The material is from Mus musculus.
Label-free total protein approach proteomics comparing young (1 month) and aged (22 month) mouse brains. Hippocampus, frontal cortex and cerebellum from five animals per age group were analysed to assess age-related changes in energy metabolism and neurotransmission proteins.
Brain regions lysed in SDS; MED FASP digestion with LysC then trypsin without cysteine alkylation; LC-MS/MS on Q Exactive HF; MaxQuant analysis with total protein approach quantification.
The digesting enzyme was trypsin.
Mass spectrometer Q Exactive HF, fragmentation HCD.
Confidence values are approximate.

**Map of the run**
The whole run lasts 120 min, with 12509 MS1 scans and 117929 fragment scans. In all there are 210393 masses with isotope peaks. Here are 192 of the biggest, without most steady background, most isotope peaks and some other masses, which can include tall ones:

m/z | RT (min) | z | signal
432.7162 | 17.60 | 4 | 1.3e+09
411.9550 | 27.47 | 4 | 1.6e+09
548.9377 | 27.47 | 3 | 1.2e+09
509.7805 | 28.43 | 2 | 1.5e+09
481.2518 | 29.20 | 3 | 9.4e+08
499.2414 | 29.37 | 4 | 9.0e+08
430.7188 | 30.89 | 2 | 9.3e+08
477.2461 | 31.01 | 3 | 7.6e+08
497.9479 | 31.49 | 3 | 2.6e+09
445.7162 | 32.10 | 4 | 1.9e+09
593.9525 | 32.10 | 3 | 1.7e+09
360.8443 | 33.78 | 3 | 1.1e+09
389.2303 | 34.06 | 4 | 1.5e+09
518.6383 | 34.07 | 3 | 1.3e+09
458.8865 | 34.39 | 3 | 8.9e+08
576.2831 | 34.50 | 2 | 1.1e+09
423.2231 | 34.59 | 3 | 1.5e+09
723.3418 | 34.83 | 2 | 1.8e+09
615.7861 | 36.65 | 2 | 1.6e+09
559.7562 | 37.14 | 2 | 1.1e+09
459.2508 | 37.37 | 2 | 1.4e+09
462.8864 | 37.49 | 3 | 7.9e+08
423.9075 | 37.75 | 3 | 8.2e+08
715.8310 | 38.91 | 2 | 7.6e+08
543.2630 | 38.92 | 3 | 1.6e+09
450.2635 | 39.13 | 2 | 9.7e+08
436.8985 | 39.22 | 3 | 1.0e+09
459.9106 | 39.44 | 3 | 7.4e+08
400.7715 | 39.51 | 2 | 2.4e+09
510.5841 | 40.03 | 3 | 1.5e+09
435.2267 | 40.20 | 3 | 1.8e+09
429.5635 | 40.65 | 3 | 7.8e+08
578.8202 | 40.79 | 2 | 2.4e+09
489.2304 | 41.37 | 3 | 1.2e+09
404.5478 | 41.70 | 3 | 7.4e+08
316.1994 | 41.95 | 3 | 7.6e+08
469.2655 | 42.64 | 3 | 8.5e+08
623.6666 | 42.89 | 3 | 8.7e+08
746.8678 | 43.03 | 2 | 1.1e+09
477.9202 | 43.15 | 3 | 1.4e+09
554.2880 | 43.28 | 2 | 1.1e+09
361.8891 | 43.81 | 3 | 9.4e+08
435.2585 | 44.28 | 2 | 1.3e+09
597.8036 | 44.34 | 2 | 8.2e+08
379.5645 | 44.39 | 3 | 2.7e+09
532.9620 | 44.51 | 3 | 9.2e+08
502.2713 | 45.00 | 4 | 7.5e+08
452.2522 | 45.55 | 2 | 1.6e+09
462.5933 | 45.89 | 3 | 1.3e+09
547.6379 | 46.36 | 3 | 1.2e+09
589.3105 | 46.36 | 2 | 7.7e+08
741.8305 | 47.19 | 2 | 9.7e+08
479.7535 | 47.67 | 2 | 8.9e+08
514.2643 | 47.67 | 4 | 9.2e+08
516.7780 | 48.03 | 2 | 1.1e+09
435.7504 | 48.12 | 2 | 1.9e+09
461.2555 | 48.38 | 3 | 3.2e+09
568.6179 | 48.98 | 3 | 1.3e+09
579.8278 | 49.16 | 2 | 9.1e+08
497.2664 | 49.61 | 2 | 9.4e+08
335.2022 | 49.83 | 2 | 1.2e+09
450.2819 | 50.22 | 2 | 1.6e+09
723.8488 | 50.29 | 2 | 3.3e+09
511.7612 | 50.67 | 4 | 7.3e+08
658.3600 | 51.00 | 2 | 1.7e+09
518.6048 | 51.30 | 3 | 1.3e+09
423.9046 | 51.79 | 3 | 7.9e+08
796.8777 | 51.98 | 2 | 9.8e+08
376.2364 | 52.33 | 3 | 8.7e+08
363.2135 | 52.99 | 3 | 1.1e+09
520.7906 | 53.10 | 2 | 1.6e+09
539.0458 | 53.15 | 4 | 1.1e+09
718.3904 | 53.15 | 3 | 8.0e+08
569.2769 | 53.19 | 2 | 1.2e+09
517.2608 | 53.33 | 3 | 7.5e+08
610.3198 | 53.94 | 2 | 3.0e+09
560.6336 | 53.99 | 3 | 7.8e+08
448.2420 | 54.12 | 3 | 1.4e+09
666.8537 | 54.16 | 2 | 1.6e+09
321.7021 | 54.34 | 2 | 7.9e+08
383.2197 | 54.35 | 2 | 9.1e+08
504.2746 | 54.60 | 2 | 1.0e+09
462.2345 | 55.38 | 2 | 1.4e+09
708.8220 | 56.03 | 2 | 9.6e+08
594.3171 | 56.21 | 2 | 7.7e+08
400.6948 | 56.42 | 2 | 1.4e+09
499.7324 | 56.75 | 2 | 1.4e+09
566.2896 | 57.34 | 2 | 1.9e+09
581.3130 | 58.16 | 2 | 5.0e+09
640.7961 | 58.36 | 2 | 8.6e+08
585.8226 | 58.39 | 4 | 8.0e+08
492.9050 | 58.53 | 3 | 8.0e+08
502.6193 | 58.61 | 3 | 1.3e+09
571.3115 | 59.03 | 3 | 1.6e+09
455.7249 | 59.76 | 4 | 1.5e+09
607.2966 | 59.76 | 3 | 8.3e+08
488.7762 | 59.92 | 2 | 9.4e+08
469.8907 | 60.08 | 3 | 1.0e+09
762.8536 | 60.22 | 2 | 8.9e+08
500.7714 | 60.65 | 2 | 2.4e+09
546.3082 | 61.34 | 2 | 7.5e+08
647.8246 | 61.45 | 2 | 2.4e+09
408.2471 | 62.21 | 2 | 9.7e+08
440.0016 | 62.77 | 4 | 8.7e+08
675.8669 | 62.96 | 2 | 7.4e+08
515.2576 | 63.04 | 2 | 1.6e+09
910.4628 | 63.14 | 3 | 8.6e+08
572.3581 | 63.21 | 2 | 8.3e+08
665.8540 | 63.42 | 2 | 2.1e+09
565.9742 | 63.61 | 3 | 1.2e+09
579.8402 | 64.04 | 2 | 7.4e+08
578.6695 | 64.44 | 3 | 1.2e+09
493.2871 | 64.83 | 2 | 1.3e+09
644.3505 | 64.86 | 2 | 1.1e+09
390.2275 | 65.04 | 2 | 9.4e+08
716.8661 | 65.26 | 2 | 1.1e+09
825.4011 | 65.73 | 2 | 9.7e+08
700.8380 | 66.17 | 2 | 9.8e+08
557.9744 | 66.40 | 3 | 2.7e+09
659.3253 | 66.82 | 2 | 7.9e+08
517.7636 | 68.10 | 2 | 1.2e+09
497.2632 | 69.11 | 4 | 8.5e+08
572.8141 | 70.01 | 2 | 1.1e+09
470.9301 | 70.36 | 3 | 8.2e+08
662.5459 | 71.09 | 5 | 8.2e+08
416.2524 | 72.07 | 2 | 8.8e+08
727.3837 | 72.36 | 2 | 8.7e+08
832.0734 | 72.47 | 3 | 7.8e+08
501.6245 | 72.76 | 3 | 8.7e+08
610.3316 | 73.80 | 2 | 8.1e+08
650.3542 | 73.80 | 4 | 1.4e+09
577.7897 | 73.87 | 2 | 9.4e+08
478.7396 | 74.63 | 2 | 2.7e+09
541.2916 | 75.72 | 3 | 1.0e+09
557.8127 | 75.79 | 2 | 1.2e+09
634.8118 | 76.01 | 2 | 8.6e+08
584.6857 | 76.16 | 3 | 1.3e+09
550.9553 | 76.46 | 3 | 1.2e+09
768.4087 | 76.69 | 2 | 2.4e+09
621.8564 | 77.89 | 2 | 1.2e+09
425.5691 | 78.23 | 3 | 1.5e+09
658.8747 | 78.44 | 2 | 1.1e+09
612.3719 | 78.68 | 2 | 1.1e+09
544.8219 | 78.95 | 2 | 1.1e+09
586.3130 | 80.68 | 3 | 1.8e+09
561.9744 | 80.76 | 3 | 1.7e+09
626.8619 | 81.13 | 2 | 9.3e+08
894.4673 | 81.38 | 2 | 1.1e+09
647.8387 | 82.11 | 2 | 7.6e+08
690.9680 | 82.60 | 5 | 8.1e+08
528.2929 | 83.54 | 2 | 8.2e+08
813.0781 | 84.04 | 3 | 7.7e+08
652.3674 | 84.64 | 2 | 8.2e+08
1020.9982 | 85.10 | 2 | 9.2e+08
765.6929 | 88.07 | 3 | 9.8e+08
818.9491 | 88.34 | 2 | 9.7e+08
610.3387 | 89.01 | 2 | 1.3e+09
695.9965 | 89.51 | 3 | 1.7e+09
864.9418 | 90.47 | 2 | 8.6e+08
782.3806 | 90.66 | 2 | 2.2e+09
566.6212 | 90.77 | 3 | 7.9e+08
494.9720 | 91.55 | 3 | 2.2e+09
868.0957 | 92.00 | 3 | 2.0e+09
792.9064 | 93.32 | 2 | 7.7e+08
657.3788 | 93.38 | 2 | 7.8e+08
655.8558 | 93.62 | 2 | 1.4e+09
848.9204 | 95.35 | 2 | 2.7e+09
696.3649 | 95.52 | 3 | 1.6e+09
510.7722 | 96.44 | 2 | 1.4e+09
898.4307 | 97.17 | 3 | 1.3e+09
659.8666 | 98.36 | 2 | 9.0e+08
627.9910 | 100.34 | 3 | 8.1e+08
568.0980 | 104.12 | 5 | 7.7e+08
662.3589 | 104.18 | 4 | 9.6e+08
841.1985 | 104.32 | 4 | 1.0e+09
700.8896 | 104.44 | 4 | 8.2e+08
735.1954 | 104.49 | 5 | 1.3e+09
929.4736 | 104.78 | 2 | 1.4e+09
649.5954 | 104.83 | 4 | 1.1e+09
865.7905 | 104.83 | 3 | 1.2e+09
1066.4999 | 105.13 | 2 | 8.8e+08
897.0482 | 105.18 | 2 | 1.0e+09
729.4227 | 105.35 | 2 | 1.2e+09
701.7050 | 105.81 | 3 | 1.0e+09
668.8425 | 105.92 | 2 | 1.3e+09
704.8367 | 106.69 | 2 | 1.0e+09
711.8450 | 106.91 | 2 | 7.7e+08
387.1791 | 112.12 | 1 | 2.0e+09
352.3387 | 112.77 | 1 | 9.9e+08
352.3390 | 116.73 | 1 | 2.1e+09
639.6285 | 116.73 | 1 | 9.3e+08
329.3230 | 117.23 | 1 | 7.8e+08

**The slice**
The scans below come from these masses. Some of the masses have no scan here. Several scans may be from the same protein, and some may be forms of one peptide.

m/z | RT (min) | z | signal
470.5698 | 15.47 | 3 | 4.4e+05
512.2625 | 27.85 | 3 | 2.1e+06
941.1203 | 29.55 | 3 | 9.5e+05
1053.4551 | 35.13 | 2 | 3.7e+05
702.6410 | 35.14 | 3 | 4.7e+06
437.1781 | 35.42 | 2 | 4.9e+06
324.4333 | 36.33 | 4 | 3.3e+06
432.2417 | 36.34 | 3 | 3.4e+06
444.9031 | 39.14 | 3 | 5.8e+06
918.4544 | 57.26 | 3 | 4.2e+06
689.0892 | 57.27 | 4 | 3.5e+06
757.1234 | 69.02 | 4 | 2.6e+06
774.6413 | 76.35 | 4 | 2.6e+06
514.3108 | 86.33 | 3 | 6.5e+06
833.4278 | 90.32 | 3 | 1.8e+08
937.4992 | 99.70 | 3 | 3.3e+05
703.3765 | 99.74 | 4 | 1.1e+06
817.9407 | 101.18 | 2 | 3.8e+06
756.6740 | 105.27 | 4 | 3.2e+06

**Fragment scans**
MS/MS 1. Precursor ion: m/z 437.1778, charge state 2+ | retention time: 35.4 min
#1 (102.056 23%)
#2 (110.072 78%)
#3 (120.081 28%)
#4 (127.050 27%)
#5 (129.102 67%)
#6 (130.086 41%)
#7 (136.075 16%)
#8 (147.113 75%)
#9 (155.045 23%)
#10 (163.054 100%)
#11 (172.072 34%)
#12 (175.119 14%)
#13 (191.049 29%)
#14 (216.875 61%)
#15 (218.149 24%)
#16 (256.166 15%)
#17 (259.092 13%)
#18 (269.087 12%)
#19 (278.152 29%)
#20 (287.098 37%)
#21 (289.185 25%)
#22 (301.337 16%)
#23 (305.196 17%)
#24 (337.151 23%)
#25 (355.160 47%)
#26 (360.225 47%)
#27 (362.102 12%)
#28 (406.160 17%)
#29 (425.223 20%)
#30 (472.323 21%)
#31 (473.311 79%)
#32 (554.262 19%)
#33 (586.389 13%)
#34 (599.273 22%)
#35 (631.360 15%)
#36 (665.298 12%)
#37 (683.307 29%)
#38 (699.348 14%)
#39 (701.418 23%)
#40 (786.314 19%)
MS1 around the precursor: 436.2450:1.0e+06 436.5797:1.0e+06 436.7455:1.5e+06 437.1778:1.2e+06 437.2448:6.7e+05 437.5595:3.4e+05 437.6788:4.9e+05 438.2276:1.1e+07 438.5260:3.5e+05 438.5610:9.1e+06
Assignment: SCEEFMK
Confidence: high
Ions assigned:
147.113 → y1
278.152 → y2
425.223 → y3
554.262 → y4
683.307 → y5
786.314 → y6
191.049 → b2
129.102 → y1-H2O
130.086 → y1-NH3
665.298 → y5-H2O
163.054 → a2
362.102 → int. CEE
406.160 → int. EEF
102.056 → immonium E
120.081 → immonium F
Likely interfering peptide: GNDIIAAAK, charge 2, m/z 436.75; its peaks: b2 172.072, y2 218.149, b3 287.098, y3 289.185, y4 360.225, y5 473.311, y6 586.389, y7 701.418

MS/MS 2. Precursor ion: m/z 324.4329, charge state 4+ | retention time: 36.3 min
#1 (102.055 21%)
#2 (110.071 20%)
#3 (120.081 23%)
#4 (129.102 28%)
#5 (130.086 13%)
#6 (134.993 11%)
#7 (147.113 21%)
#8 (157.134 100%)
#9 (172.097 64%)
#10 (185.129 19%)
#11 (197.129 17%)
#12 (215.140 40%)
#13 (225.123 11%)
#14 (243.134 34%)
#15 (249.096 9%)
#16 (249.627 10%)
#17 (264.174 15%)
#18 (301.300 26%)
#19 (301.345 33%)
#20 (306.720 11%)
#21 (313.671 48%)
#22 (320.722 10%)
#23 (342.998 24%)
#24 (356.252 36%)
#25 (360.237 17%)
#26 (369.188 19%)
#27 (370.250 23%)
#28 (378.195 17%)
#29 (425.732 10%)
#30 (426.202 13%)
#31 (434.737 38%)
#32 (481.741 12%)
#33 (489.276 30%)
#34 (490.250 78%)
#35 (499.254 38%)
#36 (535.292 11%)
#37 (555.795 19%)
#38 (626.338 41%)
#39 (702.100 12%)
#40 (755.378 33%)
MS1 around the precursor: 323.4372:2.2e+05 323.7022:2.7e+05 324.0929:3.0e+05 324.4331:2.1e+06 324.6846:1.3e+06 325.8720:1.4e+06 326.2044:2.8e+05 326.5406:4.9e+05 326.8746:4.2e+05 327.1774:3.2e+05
Assignment: LALELEHERGK
Confidence: high
Ions assigned:
147.113 → y1
360.237 → y3
489.276 → y4
626.338 → y5
313.671 → y5++
755.378 → y6
378.195 → y6++
434.737 → y7++
499.254 → y8++
555.795 → y9++
185.129 → b2
129.102 → y1-H2O
130.086 → y1-NH3
369.188 → y6-H2O++
425.732 → y7-H2O++
490.250 → y8-H2O++
157.134 → a2
215.140 → int. LE-CO
225.123 → int. LE-H2O
243.134 → int. LE
102.055 → immonium E
110.071 → immonium H

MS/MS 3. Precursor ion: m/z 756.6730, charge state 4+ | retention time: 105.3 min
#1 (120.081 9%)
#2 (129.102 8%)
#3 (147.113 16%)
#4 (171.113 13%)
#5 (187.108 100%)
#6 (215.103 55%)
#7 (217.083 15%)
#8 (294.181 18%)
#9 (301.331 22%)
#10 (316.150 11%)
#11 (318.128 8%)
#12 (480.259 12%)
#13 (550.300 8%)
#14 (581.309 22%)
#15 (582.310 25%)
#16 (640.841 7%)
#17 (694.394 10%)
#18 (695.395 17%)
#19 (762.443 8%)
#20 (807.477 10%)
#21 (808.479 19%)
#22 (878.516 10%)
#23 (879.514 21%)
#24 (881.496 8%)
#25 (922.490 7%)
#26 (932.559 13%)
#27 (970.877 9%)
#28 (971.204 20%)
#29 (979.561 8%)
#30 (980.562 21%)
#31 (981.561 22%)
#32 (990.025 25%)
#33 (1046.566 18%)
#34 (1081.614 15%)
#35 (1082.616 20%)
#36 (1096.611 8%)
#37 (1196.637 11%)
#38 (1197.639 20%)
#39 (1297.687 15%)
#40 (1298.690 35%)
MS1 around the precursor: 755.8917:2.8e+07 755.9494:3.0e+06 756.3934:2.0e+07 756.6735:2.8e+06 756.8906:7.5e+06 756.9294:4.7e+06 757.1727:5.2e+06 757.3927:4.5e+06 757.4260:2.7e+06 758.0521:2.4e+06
Assignment: IGIVELAHVLPTEENFLLLFRCQQLK
Confidence: low
Ions assigned:
147.113 → y1
922.490 → y7
990.025 → y16++
1046.566 → y17++
970.877 → y25+++
171.113 → b2
932.559 → b9
129.102 → y1-H2O
120.081 → immonium F
971.204 → y25+++ M+1

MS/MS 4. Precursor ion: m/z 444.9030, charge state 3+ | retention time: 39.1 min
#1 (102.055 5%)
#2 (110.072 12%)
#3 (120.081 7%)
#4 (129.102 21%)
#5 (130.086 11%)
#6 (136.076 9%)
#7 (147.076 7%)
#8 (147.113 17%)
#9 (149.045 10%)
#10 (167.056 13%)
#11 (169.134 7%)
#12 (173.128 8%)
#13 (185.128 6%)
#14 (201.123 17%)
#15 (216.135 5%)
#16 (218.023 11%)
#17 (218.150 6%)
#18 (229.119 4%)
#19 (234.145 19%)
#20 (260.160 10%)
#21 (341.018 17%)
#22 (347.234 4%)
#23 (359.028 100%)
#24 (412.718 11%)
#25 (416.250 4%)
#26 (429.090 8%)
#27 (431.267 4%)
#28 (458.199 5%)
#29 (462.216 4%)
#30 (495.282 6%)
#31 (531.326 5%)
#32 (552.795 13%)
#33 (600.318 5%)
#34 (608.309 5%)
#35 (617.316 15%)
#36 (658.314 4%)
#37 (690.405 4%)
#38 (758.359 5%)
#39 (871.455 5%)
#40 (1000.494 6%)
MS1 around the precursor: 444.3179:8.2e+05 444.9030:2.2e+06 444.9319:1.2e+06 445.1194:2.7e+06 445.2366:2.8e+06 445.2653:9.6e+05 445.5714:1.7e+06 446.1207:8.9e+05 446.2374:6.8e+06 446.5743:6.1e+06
Assignment: VEDMQRNILSK
Confidence: high
Ions assigned:
147.113 → y1
234.145 → y2
495.282 → y8++
552.795 → y9++
617.316 → y10++
229.119 → b2
129.102 → y1-H2O
130.086 → y1-NH3
216.135 → y2-H2O
608.309 → y10-H2O++
201.123 → a2
102.055 → immonium E

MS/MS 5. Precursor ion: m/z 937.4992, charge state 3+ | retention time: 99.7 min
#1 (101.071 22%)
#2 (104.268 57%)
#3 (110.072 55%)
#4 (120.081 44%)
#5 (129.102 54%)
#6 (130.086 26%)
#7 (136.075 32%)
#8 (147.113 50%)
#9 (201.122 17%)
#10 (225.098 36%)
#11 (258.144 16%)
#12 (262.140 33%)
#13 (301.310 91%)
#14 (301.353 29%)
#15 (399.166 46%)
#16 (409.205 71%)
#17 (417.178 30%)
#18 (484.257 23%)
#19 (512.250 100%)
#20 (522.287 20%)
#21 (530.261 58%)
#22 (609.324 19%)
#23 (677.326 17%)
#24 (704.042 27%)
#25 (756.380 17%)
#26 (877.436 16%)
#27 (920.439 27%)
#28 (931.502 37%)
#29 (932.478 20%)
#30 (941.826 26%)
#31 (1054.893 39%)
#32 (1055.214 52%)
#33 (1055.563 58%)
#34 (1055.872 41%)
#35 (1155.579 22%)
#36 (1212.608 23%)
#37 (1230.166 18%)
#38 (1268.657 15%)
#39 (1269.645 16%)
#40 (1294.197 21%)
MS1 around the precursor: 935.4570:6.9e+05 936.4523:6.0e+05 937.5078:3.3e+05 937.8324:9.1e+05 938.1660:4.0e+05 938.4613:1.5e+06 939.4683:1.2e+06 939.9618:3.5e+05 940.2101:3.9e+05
Assignment: HSQEIAQFQTELAEARTQLQLLQK
Confidence: low
Ions assigned:
147.113 → y1
225.098 → b2
920.439 → b16++
1155.579 → b20++
1268.657 → b22++
129.102 → y1-H2O
130.086 → y1-NH3
258.144 → y2-NH3
931.502 → p-H2O+++
101.071 → immonium Q
110.072 → immonium H
120.081 → immonium F

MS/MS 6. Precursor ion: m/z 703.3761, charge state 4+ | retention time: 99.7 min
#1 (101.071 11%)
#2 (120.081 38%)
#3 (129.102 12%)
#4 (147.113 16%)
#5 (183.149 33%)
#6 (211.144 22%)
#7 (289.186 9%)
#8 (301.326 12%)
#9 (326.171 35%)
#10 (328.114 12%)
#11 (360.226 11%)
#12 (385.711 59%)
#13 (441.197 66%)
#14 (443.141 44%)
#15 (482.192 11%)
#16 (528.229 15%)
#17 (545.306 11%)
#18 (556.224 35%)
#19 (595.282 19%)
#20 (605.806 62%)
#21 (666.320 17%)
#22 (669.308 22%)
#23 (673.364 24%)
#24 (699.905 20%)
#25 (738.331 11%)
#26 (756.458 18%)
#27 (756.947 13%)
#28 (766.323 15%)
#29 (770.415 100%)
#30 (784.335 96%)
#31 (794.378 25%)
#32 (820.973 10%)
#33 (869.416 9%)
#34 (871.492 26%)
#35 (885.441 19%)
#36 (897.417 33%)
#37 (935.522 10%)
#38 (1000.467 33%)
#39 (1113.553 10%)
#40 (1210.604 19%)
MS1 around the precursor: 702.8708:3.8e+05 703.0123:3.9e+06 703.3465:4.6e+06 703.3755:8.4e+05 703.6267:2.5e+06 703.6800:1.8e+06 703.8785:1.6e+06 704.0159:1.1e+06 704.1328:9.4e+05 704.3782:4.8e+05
Assignment: HSQEIAQFQTELAEARTQLQLLQK
Confidence: fairly high
Ions assigned:
147.113 → y1
699.905 → y12++
820.973 → y14++
871.492 → y15++
935.522 → y16++
595.282 → b5
666.320 → b6
794.378 → b7
129.102 → y1-H2O
101.071 → immonium Q
120.081 → immonium F

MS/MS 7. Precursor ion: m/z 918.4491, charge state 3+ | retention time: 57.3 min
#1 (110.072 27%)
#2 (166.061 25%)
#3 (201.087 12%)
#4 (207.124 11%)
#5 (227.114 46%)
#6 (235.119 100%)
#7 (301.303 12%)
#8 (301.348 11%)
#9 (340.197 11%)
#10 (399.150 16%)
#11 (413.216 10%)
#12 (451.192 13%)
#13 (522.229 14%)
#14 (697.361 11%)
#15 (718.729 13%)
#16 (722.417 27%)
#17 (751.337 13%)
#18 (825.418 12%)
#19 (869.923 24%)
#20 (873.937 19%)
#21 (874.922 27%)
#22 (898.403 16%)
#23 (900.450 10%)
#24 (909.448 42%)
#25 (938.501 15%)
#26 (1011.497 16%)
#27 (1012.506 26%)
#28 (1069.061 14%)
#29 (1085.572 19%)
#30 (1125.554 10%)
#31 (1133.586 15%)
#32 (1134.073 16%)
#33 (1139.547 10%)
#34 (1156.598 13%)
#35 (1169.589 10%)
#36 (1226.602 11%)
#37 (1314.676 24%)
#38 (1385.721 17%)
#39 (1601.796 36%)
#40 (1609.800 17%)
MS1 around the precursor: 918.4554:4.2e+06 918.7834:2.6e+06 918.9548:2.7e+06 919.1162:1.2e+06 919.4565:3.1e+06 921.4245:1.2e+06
Assignment: EATDAELNQLRAQSTGGSSDPVLHEK
Confidence: fairly high
Ions assigned:
413.216 → y3
722.417 → y6
1011.497 → y9
1125.554 → y11
1226.602 → y12
1012.506 → y19++
1069.061 → y20++
1133.586 → y21++
201.087 → b2
399.150 → b4-H2O
110.072 → immonium H

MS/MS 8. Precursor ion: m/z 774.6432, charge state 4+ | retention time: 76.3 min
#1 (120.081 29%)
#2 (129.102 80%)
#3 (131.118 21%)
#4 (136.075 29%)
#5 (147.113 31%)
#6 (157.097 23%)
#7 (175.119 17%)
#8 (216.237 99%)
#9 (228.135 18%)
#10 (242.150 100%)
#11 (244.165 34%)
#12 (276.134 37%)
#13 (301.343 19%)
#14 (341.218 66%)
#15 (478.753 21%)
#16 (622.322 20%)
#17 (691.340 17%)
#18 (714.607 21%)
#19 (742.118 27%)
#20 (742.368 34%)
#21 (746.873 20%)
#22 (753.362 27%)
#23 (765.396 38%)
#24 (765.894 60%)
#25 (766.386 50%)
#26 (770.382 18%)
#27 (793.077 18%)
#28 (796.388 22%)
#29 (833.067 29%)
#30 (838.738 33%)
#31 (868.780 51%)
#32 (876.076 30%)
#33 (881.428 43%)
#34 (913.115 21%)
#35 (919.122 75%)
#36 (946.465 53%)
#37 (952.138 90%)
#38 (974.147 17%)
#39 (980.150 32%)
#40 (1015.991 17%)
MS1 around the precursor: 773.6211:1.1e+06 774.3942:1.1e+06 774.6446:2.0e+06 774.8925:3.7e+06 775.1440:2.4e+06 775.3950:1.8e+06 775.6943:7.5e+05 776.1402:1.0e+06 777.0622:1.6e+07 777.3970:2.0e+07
Assignment: no reliable match

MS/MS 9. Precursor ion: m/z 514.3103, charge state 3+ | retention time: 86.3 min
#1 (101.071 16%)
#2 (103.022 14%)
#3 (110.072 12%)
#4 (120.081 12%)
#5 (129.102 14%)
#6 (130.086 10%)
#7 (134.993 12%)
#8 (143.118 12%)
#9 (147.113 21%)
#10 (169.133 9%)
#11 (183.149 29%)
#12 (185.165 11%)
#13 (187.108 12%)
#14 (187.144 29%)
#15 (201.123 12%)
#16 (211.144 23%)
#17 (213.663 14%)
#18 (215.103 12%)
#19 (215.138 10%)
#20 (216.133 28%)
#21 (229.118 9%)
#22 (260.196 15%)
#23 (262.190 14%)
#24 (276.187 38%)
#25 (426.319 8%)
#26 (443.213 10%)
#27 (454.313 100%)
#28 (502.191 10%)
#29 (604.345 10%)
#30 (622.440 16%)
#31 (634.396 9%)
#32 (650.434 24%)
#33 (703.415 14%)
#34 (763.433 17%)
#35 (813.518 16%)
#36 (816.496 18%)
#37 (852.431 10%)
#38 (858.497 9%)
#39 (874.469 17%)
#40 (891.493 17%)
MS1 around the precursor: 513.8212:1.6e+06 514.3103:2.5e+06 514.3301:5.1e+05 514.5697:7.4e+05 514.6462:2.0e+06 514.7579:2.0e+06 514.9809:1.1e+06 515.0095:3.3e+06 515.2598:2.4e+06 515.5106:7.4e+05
Assignment: ARLLPVQENFLLK
Confidence: high
Ions assigned:
147.113 → y1
260.196 → y2
187.144 → y3++
634.396 → y5
763.433 → y6
891.493 → y7
454.313 → b4
276.187 → b5++
650.434 → b6
129.102 → y1-H2O
130.086 → y1-NH3
874.469 → y7-NH3
426.319 → a4
622.440 → a6
183.149 → int. LP-CO
211.144 → int. LP
101.071 → immonium Q
120.081 → immonium F

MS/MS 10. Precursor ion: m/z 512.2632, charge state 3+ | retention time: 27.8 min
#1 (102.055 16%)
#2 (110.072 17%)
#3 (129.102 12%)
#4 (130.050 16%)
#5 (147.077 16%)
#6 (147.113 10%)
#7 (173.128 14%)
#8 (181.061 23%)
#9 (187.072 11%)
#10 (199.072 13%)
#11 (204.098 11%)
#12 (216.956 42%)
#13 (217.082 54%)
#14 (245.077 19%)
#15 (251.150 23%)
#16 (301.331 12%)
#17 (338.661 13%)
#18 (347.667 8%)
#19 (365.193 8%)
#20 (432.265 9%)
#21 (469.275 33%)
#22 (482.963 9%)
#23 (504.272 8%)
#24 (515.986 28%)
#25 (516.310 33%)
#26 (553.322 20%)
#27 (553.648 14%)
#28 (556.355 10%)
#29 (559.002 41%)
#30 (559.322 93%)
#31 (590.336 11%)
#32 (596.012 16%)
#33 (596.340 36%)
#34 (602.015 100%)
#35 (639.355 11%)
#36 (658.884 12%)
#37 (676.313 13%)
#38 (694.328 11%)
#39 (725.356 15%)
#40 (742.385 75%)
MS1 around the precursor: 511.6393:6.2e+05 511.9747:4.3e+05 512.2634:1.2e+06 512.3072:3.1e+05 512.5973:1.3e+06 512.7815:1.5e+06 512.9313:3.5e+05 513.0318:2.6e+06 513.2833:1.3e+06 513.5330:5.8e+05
Assignment: LHNQNSVPRDGLGQ
Confidence: fairly high
Ions assigned:
147.077 → y1
204.098 → y2
742.385 → y7
251.150 → b2
365.193 → b3
694.328 → b6
347.667 → b6++
130.050 → y1-NH3
187.072 → y2-NH3
725.356 → y7-NH3
676.313 → b6-H2O
338.661 → b6-H2O++
110.072 → immonium H

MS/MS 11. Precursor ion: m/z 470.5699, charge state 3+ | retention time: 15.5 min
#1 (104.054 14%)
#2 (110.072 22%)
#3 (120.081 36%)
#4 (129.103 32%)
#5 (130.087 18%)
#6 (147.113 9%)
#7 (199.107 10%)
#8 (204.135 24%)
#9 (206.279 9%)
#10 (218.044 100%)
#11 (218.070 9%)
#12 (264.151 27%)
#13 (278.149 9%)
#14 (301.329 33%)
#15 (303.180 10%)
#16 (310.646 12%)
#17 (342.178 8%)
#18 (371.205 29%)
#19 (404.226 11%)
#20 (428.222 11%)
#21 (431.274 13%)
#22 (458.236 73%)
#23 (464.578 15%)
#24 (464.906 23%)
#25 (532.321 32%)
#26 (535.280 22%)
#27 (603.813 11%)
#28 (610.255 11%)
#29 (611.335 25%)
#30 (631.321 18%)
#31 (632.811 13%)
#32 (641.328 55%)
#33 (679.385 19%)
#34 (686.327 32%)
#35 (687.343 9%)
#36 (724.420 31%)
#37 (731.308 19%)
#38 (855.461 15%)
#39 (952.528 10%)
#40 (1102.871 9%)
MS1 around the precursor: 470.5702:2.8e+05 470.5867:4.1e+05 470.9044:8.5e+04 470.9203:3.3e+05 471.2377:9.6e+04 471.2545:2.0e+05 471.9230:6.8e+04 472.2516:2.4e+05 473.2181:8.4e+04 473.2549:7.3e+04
Assignment: MERDAQFTQRK
Confidence: high
Ions assigned:
147.113 → y1
431.274 → y3
532.321 → y4
679.385 → y5
404.226 → y6++
731.308 → b6
129.103 → y1-H2O
130.087 → y1-NH3
631.321 → y10-NH3++
104.054 → immonium M
120.081 → immonium F
Likely interfering peptide: RVDSPMLNRHGK, charge 3, m/z 470.59; its peaks: y2 204.135, b3 371.205, b4 458.236, y5 611.335, b6 686.327, y6 724.420, y7 855.461

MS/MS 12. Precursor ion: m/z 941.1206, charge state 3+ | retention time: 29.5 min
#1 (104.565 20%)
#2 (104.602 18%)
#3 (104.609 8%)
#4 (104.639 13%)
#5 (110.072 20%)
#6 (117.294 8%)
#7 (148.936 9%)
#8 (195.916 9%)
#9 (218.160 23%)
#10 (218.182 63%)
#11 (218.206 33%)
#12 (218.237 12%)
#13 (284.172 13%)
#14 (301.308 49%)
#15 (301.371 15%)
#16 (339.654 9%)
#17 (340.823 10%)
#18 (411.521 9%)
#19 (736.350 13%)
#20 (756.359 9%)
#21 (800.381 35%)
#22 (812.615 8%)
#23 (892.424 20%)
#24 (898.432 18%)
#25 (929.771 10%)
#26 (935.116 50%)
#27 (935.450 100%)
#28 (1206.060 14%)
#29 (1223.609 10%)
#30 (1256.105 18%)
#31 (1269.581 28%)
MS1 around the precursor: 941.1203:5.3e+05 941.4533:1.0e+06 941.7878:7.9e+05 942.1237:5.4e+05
Assignment: none found

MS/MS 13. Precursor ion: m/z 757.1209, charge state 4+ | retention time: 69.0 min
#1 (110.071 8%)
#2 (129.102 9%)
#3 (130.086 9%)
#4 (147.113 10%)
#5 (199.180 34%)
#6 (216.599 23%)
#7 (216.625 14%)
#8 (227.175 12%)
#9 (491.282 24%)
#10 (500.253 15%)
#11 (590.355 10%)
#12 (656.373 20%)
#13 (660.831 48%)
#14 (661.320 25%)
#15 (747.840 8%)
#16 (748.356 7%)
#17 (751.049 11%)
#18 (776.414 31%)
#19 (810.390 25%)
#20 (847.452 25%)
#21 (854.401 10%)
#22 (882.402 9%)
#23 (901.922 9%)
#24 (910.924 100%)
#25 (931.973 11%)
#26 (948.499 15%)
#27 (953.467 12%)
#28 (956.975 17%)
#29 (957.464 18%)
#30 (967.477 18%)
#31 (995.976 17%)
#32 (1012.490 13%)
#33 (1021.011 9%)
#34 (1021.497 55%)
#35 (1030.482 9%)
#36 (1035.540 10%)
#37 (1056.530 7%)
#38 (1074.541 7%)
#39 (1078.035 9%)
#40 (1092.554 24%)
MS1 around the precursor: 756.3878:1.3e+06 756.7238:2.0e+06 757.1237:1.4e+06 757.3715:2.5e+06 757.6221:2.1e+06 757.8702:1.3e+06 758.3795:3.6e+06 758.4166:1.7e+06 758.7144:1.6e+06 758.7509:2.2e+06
Assignment: IRSLADYRTEDPSDSGGLGSTADAVGSSLK
Confidence: fairly high
Ions assigned:
147.113 → y1
491.282 → y5
590.355 → y6
776.414 → y8
847.452 → y9
948.499 → y10
1035.540 → y11
1092.554 → y12
656.373 → b6
660.831 → b11++
810.390 → b14++
910.924 → b17++
995.976 → b19++
129.102 → y1-H2O
130.086 → y1-NH3
1074.541 → y12-H2O
901.922 → b17-H2O++
1030.482 → b20-H2O++

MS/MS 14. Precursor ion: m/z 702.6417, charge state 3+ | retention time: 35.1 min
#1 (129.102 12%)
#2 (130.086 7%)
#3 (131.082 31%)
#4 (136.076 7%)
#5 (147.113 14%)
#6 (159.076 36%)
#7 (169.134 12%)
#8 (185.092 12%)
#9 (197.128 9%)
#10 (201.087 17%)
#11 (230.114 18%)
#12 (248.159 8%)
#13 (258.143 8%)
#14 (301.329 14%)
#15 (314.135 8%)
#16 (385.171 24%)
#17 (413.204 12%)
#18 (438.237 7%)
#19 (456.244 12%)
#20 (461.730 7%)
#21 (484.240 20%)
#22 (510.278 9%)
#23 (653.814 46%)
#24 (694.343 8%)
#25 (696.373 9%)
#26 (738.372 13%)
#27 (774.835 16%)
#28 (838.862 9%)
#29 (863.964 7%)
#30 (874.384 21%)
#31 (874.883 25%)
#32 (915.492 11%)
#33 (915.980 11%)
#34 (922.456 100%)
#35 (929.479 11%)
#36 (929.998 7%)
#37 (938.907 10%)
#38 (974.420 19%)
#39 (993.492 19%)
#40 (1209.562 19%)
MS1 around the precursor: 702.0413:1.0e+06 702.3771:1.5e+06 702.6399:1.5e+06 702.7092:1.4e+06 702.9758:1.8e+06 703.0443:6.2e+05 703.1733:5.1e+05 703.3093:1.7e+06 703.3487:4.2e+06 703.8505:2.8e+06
Assignment: SAAEAQGMSREEYEEYQK
Confidence: fairly high
Ions assigned:
147.113 → y1
438.237 → y3
774.835 → y12++
838.862 → y13++
874.384 → y14++
938.907 → y15++
974.420 → y16++
159.076 → b2
230.114 → b3
129.102 → y1-H2O
130.086 → y1-NH3
258.143 → y2-NH3
131.082 → a2
136.076 → immonium Y
874.883 → y14++ M+1
Likely interfering peptide: VPSEAPSPMPTHR, charge 2, m/z 703.35; its peaks: b2 197.128, b4 413.204, b5 484.240, y4 510.278, y6 738.372, y8 922.456, y9 993.492, y11 1209.562

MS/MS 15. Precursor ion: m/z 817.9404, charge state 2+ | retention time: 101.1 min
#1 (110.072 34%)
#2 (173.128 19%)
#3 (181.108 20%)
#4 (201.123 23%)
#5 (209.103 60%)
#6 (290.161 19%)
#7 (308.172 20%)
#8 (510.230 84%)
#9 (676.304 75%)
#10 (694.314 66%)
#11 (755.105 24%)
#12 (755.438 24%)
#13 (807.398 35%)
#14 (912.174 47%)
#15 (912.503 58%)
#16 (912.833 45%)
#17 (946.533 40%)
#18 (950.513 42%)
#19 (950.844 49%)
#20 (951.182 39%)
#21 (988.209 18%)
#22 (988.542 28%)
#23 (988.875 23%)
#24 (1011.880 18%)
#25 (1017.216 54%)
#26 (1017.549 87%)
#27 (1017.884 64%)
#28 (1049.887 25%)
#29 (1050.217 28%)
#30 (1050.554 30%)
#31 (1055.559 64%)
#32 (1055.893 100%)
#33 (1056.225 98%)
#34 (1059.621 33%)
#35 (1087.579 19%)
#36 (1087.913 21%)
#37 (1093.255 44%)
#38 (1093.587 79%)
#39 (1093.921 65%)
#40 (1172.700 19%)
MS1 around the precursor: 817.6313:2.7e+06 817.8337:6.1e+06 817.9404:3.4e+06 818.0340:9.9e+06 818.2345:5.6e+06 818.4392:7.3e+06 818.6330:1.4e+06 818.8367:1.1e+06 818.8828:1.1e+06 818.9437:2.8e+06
Assignment: LYRTDLALILSAGDN
Confidence: low
Ions assigned:
946.533 → b8
1059.621 → b9
1172.700 → b10

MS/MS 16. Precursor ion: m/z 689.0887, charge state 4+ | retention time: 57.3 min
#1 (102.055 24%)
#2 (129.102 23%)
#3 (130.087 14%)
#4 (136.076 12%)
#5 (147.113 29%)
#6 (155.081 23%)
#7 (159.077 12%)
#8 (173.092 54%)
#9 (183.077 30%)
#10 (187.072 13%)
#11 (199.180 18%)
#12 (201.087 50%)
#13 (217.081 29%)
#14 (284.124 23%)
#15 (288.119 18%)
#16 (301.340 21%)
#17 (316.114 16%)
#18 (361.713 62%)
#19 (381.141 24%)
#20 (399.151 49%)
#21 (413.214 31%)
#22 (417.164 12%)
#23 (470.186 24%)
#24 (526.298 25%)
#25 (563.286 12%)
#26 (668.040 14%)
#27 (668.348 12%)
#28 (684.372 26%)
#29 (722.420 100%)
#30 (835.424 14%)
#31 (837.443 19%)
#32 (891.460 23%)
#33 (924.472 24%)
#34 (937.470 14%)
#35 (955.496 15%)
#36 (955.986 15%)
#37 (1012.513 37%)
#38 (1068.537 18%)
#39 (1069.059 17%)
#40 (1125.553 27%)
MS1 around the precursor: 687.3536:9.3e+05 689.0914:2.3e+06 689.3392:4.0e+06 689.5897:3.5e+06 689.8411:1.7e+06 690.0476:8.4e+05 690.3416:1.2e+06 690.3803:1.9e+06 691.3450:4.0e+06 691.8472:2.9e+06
The same neutral mass as scan 7, in a different charge state and at about the same time. The peaks in common include scan 7's b2, y3, y6, y11, y19++ and y20++.
Assignment: EATDAELNQLRAQSTGGSSDPVLHEK
Confidence: high
Ions assigned:
147.113 → y1
413.214 → y3
526.298 → y4
722.420 → y6
361.713 → y6++
837.443 → y7
924.472 → y8
1068.537 → y10
1125.553 → y11
563.286 → y11++
891.460 → y17++
955.496 → y18++
1012.513 → y19++
1069.059 → y20++
201.087 → b2
417.164 → b4
129.102 → y1-H2O
130.087 → y1-NH3
183.077 → b2-H2O
284.124 → b3-H2O
399.151 → b4-H2O
470.186 → b5-H2O
102.055 → a1
173.092 → a2
159.077 → int. TG
187.072 → int. DA
217.081 → int. TD
288.119 → int. ATD
316.114 → int. DAE

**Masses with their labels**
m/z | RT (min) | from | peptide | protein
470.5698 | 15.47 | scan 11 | MERDAQFTQRK | Cplx3
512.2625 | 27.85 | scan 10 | LHNQNSVPRDGLGQ | Golga3
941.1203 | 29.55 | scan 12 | unassigned | -
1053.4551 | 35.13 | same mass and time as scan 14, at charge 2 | SAAEAQGMSREEYEEYQK | Cplx3
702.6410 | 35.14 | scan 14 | SAAEAQGMSREEYEEYQK | Cplx3
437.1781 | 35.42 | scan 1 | SCEEFMK | Calb1
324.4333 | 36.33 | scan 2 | LALELEHERGK | Golga3
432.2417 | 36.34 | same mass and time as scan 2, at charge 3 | LALELEHERGK | Golga3
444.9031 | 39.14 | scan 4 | VEDMQRNILSK | Golga3
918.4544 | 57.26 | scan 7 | EATDAELNQLRAQSTGGSSDPVLHEK | Golga3
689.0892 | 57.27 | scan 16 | EATDAELNQLRAQSTGGSSDPVLHEK | Golga3
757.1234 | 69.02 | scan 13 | IRSLADYRTEDPSDSGGLGSTADAVGSSLK | Golga3
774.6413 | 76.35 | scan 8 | unassigned | -
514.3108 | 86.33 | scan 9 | ARLLPVQENFLLK | Calb1
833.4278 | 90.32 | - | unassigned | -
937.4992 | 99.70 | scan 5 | HSQEIAQFQTELAEARTQLQLLQK (uncertain) | Golga3, if the peptide is right
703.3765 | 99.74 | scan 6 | HSQEIAQFQTELAEARTQLQLLQK | Golga3
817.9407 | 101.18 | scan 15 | LYRTDLALILSAGDN (uncertain) | Calb1, if the peptide is right
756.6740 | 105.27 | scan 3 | IGIVELAHVLPTEENFLLLFRCQQLK (uncertain) | Calb1, if the peptide is right

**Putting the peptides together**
- Scans 1 and 9: 2 peptides of Calbindin (Calb1, P12658). These scans cover residues 99-105 and 168-180 of its 261 residues. Scans 3 and 15 may belong here too.
- Scans 2, 4, 6, 7, 10, 13 and 16: 6 peptides of Golgin subfamily A member 3 (Golga3, P55937). These scans cover residues 243-272, 515-525, 1014-1039, 1106-1116, 1243-1266 and 1474-1487 of its 1487 residues. Scan 5 may belong here too.
- Scans 11 and 14: 2 peptides of Complexin-3 (Cplx3, Q8R1B5). These scans cover residues 32-49 and 56-66 of its 158 residues.